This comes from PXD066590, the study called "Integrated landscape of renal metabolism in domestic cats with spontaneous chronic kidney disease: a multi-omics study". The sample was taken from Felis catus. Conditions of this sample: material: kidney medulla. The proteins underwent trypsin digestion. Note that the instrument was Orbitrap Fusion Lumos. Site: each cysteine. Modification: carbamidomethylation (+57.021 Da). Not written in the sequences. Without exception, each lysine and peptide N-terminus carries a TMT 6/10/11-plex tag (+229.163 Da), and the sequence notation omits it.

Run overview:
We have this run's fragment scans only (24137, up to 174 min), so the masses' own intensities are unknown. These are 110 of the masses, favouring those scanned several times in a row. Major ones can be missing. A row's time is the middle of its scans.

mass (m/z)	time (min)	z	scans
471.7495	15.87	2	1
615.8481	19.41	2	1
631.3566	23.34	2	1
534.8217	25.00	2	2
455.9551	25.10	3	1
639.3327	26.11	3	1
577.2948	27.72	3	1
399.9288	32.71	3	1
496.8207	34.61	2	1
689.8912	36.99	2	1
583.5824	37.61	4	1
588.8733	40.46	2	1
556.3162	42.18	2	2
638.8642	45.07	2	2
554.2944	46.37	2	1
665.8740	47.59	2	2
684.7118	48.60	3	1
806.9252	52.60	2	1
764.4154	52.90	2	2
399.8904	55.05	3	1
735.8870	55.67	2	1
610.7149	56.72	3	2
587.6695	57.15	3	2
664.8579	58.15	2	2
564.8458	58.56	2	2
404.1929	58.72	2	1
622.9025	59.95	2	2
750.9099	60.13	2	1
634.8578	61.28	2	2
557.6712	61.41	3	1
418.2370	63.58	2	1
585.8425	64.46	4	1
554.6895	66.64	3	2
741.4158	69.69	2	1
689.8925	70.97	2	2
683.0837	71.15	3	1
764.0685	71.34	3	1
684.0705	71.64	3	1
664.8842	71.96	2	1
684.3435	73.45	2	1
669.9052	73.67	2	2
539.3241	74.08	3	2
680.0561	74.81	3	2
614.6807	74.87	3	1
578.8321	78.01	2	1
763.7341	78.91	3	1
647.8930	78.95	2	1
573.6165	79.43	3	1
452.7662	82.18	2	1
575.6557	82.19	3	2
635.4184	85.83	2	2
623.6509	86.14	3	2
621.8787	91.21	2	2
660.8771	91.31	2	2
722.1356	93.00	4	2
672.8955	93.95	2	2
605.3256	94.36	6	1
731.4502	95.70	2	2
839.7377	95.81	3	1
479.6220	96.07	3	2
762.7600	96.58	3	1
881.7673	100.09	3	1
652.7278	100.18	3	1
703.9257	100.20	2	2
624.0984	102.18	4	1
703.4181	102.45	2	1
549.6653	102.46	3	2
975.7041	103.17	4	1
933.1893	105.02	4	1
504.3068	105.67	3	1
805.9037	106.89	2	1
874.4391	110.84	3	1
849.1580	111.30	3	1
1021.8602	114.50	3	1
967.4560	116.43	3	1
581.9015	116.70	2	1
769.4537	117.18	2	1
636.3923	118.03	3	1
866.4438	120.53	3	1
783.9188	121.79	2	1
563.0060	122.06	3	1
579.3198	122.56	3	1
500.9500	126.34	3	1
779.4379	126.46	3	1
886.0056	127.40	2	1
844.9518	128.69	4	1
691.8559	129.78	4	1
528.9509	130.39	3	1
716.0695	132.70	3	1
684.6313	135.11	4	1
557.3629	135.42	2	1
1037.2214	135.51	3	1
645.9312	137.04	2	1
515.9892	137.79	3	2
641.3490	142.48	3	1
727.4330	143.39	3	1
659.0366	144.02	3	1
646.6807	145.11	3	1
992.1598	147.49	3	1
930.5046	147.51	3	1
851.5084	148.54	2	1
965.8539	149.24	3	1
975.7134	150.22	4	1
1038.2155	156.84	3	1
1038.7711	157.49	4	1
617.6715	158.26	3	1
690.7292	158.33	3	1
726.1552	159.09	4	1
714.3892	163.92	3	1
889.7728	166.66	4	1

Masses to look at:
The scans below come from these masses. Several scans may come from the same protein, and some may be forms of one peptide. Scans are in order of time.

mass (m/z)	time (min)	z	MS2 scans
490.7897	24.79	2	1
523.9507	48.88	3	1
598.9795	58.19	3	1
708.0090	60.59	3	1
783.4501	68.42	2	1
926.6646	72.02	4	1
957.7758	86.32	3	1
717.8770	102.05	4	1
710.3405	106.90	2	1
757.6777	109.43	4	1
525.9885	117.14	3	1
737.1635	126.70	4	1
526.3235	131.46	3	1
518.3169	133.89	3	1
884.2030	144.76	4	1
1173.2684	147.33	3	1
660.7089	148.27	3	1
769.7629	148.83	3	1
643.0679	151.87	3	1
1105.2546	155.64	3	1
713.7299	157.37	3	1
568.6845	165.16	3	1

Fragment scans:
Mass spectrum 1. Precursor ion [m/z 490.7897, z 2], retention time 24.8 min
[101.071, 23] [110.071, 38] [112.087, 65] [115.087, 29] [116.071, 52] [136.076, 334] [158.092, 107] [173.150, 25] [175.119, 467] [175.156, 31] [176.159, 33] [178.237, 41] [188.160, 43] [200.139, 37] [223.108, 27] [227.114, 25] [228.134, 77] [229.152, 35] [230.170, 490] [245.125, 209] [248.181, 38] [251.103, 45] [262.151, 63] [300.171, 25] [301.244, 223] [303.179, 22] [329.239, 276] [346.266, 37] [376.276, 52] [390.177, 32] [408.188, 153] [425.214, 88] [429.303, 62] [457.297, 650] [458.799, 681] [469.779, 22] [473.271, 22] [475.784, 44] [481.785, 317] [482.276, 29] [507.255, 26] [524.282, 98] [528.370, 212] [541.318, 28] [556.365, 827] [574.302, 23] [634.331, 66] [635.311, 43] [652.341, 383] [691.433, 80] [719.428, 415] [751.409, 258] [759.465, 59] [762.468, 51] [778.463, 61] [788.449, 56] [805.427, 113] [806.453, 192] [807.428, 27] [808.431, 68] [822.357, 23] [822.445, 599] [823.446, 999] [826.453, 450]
Candidates: unassigned

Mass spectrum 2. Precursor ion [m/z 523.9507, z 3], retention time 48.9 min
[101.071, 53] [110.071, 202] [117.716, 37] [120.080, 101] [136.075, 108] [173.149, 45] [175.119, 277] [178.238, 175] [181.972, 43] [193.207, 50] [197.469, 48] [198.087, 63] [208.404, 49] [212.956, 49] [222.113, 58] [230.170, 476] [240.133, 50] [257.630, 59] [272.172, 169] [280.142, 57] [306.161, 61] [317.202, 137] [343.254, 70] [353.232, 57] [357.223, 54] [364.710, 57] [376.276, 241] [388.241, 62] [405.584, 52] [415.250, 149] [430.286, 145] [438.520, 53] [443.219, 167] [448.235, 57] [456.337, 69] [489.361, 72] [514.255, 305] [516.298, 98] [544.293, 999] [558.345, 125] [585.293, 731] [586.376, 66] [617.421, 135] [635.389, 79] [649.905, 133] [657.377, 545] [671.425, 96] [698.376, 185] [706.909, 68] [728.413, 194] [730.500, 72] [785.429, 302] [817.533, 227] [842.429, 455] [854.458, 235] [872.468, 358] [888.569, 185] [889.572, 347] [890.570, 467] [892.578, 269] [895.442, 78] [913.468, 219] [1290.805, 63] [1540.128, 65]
Candidates:
  NAEIAGSIAAHMR (0.99)
Interpreted peaks:
ion	m/z
b3	544.293
y5	585.293
b4	657.377
intact tag	230.170
y8	842.429
b7	872.468
y4	514.255
b6	785.429
y1	175.119
b7-H2O	854.458
y9	913.468
imm(H)	110.071
b5	728.413
y6	698.376
y3	443.219
b2	415.250
a3	516.298
y2	306.161
y4^2	257.630
y3^2	222.113
y9-H2O^2	448.235
internal AAH	280.142

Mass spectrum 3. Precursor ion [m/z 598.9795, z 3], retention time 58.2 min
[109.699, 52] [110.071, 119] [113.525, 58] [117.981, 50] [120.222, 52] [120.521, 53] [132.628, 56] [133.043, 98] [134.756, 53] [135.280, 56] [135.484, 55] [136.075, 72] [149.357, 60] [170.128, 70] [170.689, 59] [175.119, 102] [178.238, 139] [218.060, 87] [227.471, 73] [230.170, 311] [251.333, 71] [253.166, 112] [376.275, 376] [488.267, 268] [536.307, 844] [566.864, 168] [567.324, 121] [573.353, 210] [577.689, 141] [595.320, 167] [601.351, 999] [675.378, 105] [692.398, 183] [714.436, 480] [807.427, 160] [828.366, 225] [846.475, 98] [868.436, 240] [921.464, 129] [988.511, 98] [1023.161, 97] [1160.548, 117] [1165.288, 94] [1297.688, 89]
Candidates:
  SNGLICGGN(deam)GVCK (0.99)
Interpreted peaks:
ion	m/z
b4	601.351
y2	536.307
b5	714.436
y1	376.275
intact tag	230.170
b3	488.267
a4	573.353
y4	692.398
y5	807.427
y7	921.464
b10	1160.548
b8	988.511
imm(C(cam))	133.043
internal CG	218.060

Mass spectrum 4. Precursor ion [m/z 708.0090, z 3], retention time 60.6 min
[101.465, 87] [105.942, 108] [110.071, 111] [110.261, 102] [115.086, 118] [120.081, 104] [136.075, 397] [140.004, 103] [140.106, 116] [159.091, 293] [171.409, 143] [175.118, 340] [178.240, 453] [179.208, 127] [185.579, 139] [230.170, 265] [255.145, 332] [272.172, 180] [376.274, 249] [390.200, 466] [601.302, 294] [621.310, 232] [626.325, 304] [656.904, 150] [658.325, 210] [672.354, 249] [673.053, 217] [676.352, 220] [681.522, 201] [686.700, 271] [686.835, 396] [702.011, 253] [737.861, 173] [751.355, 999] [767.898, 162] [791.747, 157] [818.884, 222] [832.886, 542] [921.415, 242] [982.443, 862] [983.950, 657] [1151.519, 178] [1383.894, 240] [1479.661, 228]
Candidates:
  CPRPQGFENGEYWPR (0.99)
Interpreted peaks:
ion	m/z
b11^2	751.355
b12^2	832.886
b1	390.200
imm(Y)	136.075
b10^2	686.835
y1	175.118
y2-NH3	255.145
b3-NH3	626.325
b8^2	601.302
imm(W)	159.091
intact tag	230.170
parent-H2O^3	702.011
y7	921.415
y4	621.310
y12	1479.661
b9^2	658.325
y2	272.172
imm(F)	120.081

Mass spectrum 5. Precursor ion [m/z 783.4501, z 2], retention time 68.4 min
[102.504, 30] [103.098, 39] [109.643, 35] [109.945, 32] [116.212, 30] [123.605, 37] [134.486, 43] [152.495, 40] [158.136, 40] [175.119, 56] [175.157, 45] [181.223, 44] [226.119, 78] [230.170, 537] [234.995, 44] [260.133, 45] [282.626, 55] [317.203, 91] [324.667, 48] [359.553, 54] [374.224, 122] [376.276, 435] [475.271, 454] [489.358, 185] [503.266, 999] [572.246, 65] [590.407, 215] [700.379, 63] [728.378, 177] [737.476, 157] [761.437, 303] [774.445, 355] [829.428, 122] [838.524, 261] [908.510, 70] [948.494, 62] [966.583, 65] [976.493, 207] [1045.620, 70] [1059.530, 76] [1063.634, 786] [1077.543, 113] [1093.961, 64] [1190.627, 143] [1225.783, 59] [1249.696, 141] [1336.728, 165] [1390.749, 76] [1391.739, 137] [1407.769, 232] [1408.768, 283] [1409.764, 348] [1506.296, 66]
Candidates:
  SGEPQTFTLK (0.99)
Interpreted peaks:
ion	m/z
b3	503.266
y7	1063.634
intact tag	230.170
a3	475.271
y1	376.276
parent-H2O^2	774.445
y5	838.524
y3	590.407
b7	976.493
y2	489.358
b5	728.378
y4	737.476
b9	1190.627
y9	1249.696
b6	829.428
b2	374.224
b8	1077.543
b1	317.203
internal PQ	226.119
b8-H2O	1059.530
y7-H2O	1045.620
y6	966.583
a5	700.379
a7	948.494

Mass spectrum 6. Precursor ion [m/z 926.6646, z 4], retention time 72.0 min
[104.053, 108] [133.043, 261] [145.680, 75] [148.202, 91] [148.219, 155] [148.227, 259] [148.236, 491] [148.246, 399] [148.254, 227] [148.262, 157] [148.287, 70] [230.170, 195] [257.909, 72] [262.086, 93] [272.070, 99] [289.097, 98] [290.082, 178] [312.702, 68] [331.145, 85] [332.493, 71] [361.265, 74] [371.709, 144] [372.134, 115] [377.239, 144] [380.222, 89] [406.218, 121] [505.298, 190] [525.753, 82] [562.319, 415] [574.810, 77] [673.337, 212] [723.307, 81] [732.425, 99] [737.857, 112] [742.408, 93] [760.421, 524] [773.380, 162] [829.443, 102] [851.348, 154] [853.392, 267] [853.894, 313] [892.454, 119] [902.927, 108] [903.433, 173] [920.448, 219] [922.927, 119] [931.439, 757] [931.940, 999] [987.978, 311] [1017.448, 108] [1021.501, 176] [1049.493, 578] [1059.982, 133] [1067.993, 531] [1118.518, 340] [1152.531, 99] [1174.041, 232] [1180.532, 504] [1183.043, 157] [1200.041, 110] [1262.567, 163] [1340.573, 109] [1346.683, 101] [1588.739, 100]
Candidates:
  FQGPTCEMCQTCLGVCAEHKECVQCR (0.99)
Interpreted peaks:
ion	m/z
y13^2 13C	931.940
y13^2	931.439
b7	1049.493
y15^2	1067.993
b5	760.421
b8	1180.532
b3	562.319
y16^2	1118.518
y11^2 13C	853.894
y14^2	987.978
y11^2	853.392
imm(C(cam))	133.043
y17-NH3^2	1174.041
b6	920.448
y8^2	673.337
intact tag	230.170
b2	505.298
internal CE	290.082
a7	1021.501
b6-NH3	903.433
y18^2	1262.567
y10^2	773.380
y6	851.348
b1	377.239
a6	892.454
y13-NH3^2	922.927
y9^2	737.857
b9	1340.573
imm(M)	104.053
y12^2	902.927
a8	1152.531
internal CE-H2O	272.070
a5	732.425
internal CQ	289.097
b5-H2O	742.408
internal TC	262.086
internal CLG	331.145

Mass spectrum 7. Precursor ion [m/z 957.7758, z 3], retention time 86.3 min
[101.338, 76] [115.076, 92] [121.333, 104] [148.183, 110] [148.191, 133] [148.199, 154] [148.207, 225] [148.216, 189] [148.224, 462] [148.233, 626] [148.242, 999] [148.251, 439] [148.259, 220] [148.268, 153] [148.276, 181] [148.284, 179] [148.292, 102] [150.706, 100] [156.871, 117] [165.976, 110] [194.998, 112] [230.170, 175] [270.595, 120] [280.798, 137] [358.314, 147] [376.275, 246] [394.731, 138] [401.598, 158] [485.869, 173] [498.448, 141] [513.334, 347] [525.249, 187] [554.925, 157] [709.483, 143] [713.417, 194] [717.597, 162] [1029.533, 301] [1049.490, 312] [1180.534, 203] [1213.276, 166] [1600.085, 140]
Candidates:
  FQGPTCEMCQTCLGVCAEHK (0.90)
Interpreted peaks:
ion	m/z
y2	513.334
b7	1049.490
y7	1029.533
y1	376.275
b8	1180.534
y4	713.417
intact tag	230.170

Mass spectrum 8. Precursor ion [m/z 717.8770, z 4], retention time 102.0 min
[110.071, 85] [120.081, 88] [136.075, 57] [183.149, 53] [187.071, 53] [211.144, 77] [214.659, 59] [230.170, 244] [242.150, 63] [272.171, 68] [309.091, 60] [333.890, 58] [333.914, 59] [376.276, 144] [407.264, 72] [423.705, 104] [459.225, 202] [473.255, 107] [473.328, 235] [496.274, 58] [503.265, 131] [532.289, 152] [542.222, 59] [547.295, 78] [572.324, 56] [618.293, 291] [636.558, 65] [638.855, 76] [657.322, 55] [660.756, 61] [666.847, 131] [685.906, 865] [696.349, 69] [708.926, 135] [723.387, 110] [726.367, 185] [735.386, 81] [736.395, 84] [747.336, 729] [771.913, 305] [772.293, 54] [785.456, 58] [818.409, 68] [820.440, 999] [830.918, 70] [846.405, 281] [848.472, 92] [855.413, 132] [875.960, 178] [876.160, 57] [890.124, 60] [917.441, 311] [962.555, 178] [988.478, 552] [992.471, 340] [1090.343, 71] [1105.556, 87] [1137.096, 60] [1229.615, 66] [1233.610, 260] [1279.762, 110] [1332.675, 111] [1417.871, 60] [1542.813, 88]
Candidates:
  GTDN(deam)EVAALQPPLVQLHEGHPYPR (0.99)
Interpreted peaks:
ion	m/z
y14^2	820.440
b5	747.336
b8	988.478
y8	992.471
b7	917.441
y13^2	771.913
b4	618.293
b6	846.405
y10	1233.610
intact tag	230.170
y6	726.367
y15-NH3^2	875.960
y4	532.289
y7	855.413
b3	503.265
y11^2	666.847
y11	1332.675
y12^2	723.387
y13	1542.813
y9	1105.556
imm(H)	110.071
y14^3	547.295
internal PL	211.144
internal PPLV	407.264
y2	272.171
a6	818.409
b10	1229.615
internal LQ	242.150
imm(Y)	136.075
internal EG	187.071
internal PL-CO	183.149

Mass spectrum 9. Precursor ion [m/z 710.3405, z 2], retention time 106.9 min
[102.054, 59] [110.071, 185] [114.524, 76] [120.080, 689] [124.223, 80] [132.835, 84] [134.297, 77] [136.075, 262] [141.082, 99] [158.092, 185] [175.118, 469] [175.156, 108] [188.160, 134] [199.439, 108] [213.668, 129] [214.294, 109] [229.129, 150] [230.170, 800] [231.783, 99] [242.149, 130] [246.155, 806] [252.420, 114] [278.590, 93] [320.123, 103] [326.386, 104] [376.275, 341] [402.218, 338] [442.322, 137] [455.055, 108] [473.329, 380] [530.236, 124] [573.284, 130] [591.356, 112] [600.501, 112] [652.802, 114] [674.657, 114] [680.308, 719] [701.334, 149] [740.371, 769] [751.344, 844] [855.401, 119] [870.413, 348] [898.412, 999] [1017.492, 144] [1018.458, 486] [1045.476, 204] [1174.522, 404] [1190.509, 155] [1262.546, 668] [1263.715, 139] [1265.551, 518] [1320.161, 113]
Candidates:
  GDYDAFFEAR (0.99)
Interpreted peaks:
ion	m/z
b6	898.412
b5	751.344
y2	246.155
intact tag	230.170
y6	740.371
b4	680.308
imm(F)	120.080
y8	1018.458
y1	175.118
b8	1174.522
a6	870.413
b2	402.218
imm(Y)	136.075
b7	1045.476
y1-NH3	158.092
y2-NH3	229.129
parent-H2O^2	701.334
a7	1017.492
y7	855.401
imm(E)	102.054

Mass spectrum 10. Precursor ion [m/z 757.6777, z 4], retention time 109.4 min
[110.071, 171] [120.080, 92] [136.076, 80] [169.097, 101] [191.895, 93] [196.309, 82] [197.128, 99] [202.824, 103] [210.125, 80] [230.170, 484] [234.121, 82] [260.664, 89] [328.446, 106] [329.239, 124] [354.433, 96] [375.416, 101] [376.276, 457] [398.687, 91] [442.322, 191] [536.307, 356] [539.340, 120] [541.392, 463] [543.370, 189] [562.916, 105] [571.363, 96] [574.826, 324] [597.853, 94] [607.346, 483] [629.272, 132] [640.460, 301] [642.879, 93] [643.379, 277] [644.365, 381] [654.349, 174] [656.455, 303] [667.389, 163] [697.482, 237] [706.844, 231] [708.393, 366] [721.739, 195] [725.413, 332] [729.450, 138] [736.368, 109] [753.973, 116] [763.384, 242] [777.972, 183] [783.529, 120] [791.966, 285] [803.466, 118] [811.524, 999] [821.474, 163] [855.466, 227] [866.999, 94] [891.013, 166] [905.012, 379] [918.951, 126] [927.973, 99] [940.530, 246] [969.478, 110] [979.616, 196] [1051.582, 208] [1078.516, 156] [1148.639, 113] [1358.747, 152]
Candidates:
  EQSGLSPKPSLPEAPPVTSPPLAGGR (0.90)
Interpreted peaks:
ion	m/z
intact tag	230.170
b13^2	905.012
y12^2	574.826
b11^2	791.966
b8^2	643.379
b14^2	940.530
y9	855.466
y11	1051.582
y7	667.389
y12	1148.639

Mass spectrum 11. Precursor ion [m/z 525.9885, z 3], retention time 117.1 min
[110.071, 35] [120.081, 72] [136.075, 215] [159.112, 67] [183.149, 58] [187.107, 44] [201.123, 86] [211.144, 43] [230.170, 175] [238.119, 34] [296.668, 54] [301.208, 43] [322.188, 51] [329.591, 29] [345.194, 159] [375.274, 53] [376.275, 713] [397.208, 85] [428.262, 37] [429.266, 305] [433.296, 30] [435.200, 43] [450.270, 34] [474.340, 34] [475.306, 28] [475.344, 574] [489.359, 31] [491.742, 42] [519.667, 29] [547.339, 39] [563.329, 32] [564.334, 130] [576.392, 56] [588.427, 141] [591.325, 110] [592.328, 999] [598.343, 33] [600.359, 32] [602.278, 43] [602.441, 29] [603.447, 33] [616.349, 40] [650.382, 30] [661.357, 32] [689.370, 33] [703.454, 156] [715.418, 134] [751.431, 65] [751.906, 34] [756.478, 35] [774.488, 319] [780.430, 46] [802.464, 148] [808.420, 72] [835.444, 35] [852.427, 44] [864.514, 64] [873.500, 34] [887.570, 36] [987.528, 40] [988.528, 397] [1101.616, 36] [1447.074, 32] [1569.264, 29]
Candidates:
  AQYPIADLVK (0.99)
Interpreted peaks:
ion	m/z
b3	592.328
y1	376.275
y2	475.344
b7	988.528
y5	774.488
b2	429.266
imm(Y)	136.075
intact tag	230.170
y4	703.454
b5	802.464
y3	588.427
a3	564.334
internal PIAD	397.208
internal PI-CO	183.149
b1	301.208
internal PI	211.144
b8	1101.616
y6	887.570
y5-H2O	756.478
b6	873.500

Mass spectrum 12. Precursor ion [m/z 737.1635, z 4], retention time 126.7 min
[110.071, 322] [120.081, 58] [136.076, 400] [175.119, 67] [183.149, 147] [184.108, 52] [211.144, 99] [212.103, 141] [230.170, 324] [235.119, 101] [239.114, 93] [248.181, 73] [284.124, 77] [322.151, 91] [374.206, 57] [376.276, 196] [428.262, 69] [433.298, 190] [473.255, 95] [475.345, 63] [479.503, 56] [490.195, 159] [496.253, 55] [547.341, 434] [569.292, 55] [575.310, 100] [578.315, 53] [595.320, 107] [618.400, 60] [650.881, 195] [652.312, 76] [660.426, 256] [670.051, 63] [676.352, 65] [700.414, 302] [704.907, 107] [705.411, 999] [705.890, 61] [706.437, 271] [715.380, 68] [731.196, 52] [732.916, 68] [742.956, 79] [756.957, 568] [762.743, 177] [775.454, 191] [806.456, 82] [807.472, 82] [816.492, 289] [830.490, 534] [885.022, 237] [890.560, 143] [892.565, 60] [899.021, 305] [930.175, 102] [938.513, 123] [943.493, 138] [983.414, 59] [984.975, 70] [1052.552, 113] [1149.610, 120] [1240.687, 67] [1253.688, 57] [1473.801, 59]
Candidates:
  QDLEIDKVLFHPNYDINGK (0.99)
Interpreted peaks:
ion	m/z
b9^2	756.957
b10^2	830.490
y3	547.341
imm(Y)	136.076
intact tag	230.170
imm(H)	110.071
b11^2	899.021
b8^2	700.414
y4	660.426
y1	376.276
b7^2	650.881
y5	775.454
y2	433.298
b15^3	762.743
internal PNYD	490.195
internal PN	212.103
b6	943.493
y6	938.513
y8	1149.610
y7	1052.552
internal HP	235.119
y8^2	575.310
b2	473.255
b4	715.380
b13^3	670.051
imm(F)	120.081
internal PN-CO	184.108

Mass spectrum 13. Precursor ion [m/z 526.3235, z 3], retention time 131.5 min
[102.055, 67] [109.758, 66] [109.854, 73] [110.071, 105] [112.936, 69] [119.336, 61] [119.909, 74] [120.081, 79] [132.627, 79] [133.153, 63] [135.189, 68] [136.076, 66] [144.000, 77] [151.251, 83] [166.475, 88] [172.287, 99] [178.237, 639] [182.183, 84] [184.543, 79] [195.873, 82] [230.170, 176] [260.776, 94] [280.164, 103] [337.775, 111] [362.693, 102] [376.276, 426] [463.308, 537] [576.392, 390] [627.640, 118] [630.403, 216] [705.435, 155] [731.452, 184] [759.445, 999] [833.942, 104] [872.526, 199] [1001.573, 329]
Candidates:
  LSSLELELSK (0.99)
Interpreted peaks:
ion	m/z
b5	759.445
y2	463.308
y1	376.276
y3	576.392
b7	1001.573
b4	630.403
b6	872.526
a5	731.452
intact tag	230.170
y4	705.435
imm(E)	102.055

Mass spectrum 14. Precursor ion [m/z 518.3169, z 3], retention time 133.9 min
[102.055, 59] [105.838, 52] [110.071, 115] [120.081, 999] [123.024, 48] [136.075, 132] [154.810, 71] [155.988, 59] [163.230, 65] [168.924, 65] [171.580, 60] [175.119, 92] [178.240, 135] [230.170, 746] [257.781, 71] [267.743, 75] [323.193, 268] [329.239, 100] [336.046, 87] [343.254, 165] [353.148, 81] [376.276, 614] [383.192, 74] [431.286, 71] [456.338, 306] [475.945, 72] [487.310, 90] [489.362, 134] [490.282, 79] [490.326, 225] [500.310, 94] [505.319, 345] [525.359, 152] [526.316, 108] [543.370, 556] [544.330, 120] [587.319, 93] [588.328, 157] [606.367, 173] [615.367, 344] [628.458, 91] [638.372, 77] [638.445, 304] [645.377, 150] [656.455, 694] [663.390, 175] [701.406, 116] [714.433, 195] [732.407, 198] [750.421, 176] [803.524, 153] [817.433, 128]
Candidates:
  IISIFSGTEK (0.99)
Interpreted peaks:
ion	m/z
imm(F)	120.081
intact tag	230.170
b4	656.455
y1	376.276
b3	543.370
y2	505.319
b2	456.338
b4-H2O	638.445
y4-H2O^2	323.193
y5-H2O	732.407
y5	750.421
y4	663.390
y3	606.367
b1	343.254
b5	803.524
b3-H2O	525.359
y4-H2O	645.377
a4	628.458
y2-H2O	487.310
imm(E)	102.055

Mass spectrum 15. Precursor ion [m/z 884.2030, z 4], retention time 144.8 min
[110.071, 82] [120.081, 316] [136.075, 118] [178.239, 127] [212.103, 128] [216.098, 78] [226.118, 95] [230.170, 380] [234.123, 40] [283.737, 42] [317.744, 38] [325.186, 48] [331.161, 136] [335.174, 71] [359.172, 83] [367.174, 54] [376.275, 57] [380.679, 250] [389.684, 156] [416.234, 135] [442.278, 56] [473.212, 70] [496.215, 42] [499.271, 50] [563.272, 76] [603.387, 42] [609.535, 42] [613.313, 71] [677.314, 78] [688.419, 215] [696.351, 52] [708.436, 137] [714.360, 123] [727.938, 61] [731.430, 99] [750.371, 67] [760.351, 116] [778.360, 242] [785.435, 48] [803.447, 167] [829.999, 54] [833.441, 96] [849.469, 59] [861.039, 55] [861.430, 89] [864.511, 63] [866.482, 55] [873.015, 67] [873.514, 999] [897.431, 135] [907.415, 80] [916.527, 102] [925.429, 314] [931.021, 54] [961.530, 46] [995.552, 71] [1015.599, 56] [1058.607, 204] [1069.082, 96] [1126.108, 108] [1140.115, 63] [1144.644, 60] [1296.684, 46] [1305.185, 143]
Candidates:
  ADM(ox)NTFPNFNFEDPKFEVIDKPQS (0.99)
Interpreted peaks:
ion	m/z
y11^2	873.514
intact tag	230.170
imm(F)	120.081
b6	925.429
b5	778.360
y4	688.419
y5	803.447
y18^2	1305.185
y3	331.161
b2	416.234
a6	897.431
internal PN	212.103
b5-CH4SO	714.360
b5-H2O	760.351
y15^2	1126.108
y6	916.527
internal PKFE	731.430
y14^2	1069.082
internal PQ	226.118
b6-CH4SO	861.430
internal FPN	359.172
b6-H2O	907.415
b4	677.314
y2-H2O	216.098
b3	563.272
b4-CH4SO	613.313
y13^2	995.552
internal PNFN	473.212
a5	750.371
y11-H2O^2	864.511
y8	1144.644
y7	1015.599
y12^2	931.021
b3-CH4SO	499.271
y5-H2O	785.435
y18-NH3^2	1296.684

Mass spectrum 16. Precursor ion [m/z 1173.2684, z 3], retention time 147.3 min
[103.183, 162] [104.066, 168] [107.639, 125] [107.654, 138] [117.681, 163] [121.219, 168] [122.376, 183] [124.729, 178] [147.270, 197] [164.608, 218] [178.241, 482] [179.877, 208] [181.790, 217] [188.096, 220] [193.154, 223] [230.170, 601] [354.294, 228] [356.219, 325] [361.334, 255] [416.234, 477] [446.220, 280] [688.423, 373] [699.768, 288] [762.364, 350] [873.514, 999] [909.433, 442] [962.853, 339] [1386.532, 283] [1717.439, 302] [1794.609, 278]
Relative to scan 15, the neutral mass is about 16.00 Da lighter. The peaks in common include that scan's b2, y4 and y11^2. Shifted by that mass: that scan's b5 to 762.364, b6 to 909.433.
Candidates:
  ADMNTFPNFNFEDPKFEVIDKPQS (0.60)
Interpreted peaks:
ion	m/z
y11^2	873.514
intact tag	230.170
b2	416.234
b6	909.433
y4	688.423
b5	762.364

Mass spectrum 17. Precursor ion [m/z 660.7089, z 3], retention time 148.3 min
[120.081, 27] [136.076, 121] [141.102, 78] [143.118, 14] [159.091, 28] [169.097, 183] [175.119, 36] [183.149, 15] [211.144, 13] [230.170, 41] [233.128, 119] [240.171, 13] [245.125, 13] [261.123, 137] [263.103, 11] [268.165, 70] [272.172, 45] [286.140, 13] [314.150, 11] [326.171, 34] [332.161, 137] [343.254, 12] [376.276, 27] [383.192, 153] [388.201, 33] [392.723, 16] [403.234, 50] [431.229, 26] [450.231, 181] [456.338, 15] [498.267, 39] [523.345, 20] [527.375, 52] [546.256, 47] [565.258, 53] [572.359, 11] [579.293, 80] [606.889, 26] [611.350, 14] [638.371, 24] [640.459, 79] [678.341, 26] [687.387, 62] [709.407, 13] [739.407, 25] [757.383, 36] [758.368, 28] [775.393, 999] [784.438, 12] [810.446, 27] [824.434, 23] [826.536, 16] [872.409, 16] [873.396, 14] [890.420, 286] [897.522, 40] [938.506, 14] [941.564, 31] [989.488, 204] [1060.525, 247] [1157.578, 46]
Candidates:
  LIALWDTQAQLPEPR (0.90)
Interpreted peaks:
ion	m/z
b4	640.459
b3	527.375
y2	272.172
intact tag	230.170
y4	498.267
y1	175.119
b6	941.564
imm(W)	159.091
y7	810.446
y6	739.407
b5	826.536
b2	456.338
y5	611.350
y8	938.506
b1	343.254

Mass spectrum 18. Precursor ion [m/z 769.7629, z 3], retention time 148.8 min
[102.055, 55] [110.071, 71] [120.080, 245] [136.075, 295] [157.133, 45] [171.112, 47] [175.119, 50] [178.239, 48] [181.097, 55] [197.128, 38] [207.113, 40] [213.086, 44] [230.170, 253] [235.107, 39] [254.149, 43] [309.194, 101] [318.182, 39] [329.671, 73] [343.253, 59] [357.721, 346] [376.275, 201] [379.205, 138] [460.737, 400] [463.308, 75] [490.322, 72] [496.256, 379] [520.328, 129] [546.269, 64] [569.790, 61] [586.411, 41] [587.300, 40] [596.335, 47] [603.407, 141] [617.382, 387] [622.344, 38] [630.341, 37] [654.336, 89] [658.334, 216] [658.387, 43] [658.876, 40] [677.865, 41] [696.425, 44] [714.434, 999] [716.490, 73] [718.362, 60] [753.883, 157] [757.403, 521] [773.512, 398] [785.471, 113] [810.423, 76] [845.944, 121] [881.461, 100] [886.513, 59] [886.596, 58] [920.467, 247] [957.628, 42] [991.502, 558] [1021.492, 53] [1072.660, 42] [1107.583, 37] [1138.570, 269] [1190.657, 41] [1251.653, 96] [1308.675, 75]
Candidates:
  ENNAVYAFLGLTAPPGSK (0.99)
Interpreted peaks:
ion	m/z
y5	714.434
b7	991.502
b5	757.403
y4	617.382
y5^2	357.721
imm(Y)	136.075
b8	1138.570
intact tag	230.170
b6	920.467
imm(F)	120.080
b4	658.334
y1	376.275
y3	520.328
y6	785.471
y4^2	309.194
b9	1251.653
b10	1308.675
y2	463.308
y7	886.513
imm(E)	102.055
internal AV	171.112
y5-H2O	696.425
internal YA-CO	207.113
b3	587.300
internal YA	235.107
internal FLG	318.182
a4	630.341

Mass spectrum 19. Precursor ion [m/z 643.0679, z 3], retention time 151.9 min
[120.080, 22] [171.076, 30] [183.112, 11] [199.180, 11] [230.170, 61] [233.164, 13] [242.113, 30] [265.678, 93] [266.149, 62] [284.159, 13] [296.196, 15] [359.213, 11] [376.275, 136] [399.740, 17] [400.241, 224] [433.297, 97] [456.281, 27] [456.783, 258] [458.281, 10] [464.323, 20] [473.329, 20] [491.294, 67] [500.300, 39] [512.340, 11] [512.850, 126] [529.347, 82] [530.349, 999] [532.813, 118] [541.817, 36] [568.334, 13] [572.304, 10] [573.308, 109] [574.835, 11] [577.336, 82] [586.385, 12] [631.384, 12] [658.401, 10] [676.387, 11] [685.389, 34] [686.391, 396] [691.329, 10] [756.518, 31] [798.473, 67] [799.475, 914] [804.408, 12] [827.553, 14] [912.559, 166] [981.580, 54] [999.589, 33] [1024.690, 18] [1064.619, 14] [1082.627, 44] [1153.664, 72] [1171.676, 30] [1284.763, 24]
Candidates:
  EVDILISTALIPGK (0.99)
Interpreted peaks:
ion	m/z
y3	530.349
b5	799.475
b4	686.391
b6	912.559
y1	376.275
b3	573.308
y2	433.297
y3^2	265.678
b9-H2O	1153.664
intact tag	230.170
b7-H2O	981.580
b8-H2O	1082.627
b7	999.589
y5	756.518
b9	1171.676
b10	1284.763
y6	827.553
b1	359.213
y3-H2O	512.340
a4	658.401
b2	458.281

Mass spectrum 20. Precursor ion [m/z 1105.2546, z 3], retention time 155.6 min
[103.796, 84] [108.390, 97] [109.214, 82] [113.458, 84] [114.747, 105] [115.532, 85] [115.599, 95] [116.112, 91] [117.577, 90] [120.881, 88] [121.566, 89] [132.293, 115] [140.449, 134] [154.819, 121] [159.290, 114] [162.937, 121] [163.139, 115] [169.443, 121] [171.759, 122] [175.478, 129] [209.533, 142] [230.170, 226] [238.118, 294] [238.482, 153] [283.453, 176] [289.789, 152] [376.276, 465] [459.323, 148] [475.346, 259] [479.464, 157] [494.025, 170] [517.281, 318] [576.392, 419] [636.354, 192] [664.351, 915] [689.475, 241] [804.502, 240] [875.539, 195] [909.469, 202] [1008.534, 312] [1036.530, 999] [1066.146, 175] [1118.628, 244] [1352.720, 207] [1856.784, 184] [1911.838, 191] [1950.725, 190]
Candidates: no confident match

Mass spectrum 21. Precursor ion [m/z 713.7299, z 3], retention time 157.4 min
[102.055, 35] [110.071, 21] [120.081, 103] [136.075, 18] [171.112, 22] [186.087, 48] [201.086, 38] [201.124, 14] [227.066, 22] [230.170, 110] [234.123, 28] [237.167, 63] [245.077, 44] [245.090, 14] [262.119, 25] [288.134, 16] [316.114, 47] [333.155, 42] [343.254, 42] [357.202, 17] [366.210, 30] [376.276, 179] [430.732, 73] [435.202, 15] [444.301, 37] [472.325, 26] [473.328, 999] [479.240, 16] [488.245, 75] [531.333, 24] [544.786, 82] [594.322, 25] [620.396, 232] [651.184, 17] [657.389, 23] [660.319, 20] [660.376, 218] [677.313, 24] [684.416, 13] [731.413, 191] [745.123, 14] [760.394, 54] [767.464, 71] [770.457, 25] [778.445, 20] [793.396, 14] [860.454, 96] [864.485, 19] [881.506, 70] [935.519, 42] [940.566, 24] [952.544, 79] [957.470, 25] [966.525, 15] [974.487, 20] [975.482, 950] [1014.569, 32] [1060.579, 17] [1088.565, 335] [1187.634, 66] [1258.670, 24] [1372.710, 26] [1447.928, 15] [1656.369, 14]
Candidates:
  ITSEAEDLVANFFPK (0.99)
Interpreted peaks:
ion	m/z
y2	473.328
b7	975.482
b8	1088.565
y3	620.396
b4	660.376
b5	731.413
y1	376.276
intact tag	230.170
imm(F)	120.081
b6	860.454
y6	952.544
y4	767.464
y5	881.506
b9	1187.634
y2^2	237.167
internal AN	186.087
internal AED	316.114
internal ED	245.077
b1	343.254
internal ANF	333.155
y6-NH3	935.519
internal EA	201.086
b2	444.301
imm(E)	102.055
internal NF-CO	234.123
b11	1372.710
b7-H2O	957.470
internal NF	262.119
b10	1258.670
b3	531.333
internal VA	171.112
internal ED-H2O	227.066
y5-NH3	864.485

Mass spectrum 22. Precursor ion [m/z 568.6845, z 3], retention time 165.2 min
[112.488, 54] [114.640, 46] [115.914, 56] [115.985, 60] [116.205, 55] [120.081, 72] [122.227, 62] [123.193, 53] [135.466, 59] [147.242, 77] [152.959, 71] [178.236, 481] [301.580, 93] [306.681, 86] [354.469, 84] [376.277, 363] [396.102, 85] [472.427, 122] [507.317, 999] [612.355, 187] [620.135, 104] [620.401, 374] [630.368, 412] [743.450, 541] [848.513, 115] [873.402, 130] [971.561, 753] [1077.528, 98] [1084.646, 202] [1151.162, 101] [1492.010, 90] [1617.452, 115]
Candidates:
  AVETLLDLIMK (0.99)
Interpreted peaks:
ion	m/z
y2	507.317
b7	971.561
b5	743.450
b4	630.368
y3	620.401
y1	376.277
b8	1084.646
b4-H2O	612.355
y5	848.513

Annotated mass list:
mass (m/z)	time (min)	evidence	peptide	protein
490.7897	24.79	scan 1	not assigned	-
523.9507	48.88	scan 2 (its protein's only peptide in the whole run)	NAEIAGSIAAHMR	SCO1 (rests on one peptide)
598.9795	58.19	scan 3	SNGLICGGN(deam)GVCK	ITGB1
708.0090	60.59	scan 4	CPRPQGFENGEYWPR	CFB
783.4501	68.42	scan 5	SGEPQTFTLK	ITGB1
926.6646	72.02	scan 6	FQGPTCEMCQTCLGVCAEHKECVQCR	ITGB1
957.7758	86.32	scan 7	FQGPTCEMCQTCLGVCAEHK	ITGB1
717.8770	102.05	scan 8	GTDN(deam)EVAALQPPLVQLHEGHPYPR	COL18A1
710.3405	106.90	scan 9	GDYDAFFEAR	SH3BGRL
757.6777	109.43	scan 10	EQSGLSPKPSLPEAPPVTSPPLAGGR	COL18A1
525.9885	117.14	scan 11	AQYPIADLVK	NNT
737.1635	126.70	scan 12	QDLEIDKVLFHPNYDINGK	CFB
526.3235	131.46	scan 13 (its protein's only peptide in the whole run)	LSSLELELSK	VARS2 (rests on one peptide)
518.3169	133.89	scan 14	IISIFSGTEK	PAK2
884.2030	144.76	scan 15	ADM(ox)NTFPNFNFEDPKFEVIDKPQS	ATP5PF
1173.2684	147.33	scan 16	ADMNTFPNFNFEDPKFEVIDKPQS (uncertain)	ATP5PF, if the peptide is right
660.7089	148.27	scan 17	LIALWDTQAQLPEPR	PAOX
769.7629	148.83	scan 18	ENNAVYAFLGLTAPPGSK	SH3BGRL
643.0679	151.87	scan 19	EVDILISTALIPGK	NNT
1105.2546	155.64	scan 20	not assigned	-
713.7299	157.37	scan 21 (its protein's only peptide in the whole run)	ITSEAEDLVANFFPK	PSME3 (rests on one peptide)
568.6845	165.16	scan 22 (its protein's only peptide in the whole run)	AVETLLDLIMK	RAB27B (rests on one peptide)

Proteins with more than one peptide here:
- Scans 3, 5, 6 and 7: 4 peptides of Integrin beta-1 (ITGB1, P53713). These scans cover residues 125-134, 563-575 and 625-650 of its 798 residues.
- Scans 4 and 12: 2 peptides of Complement factor B (CFB, A0ABI7YSR0). These scans cover residues 103-117 and 546-564 of its 767 residues.
- Scans 8 and 10: 2 peptides of Thrombospondin-like N-terminal domain-containing protein (COL18A1, A0ABI7ZPG2). These scans cover residues 450-475 and 1231-1254 of its 1492 residues.
- Scans 9 and 18: 2 peptides of SH3 domain-binding glutamic acid-rich-like protein 1 (SH3BGRL, A0ABI7VRT6). These scans cover residues 77-104 of its 172 residues.
- Scans 11 and 19: 2 peptides of proton-translocating NAD(P)(+) transhydrogenase (NNT, A0ABI7ZK95). These scans cover residues 312-325 and 942-951 of its 1088 residues.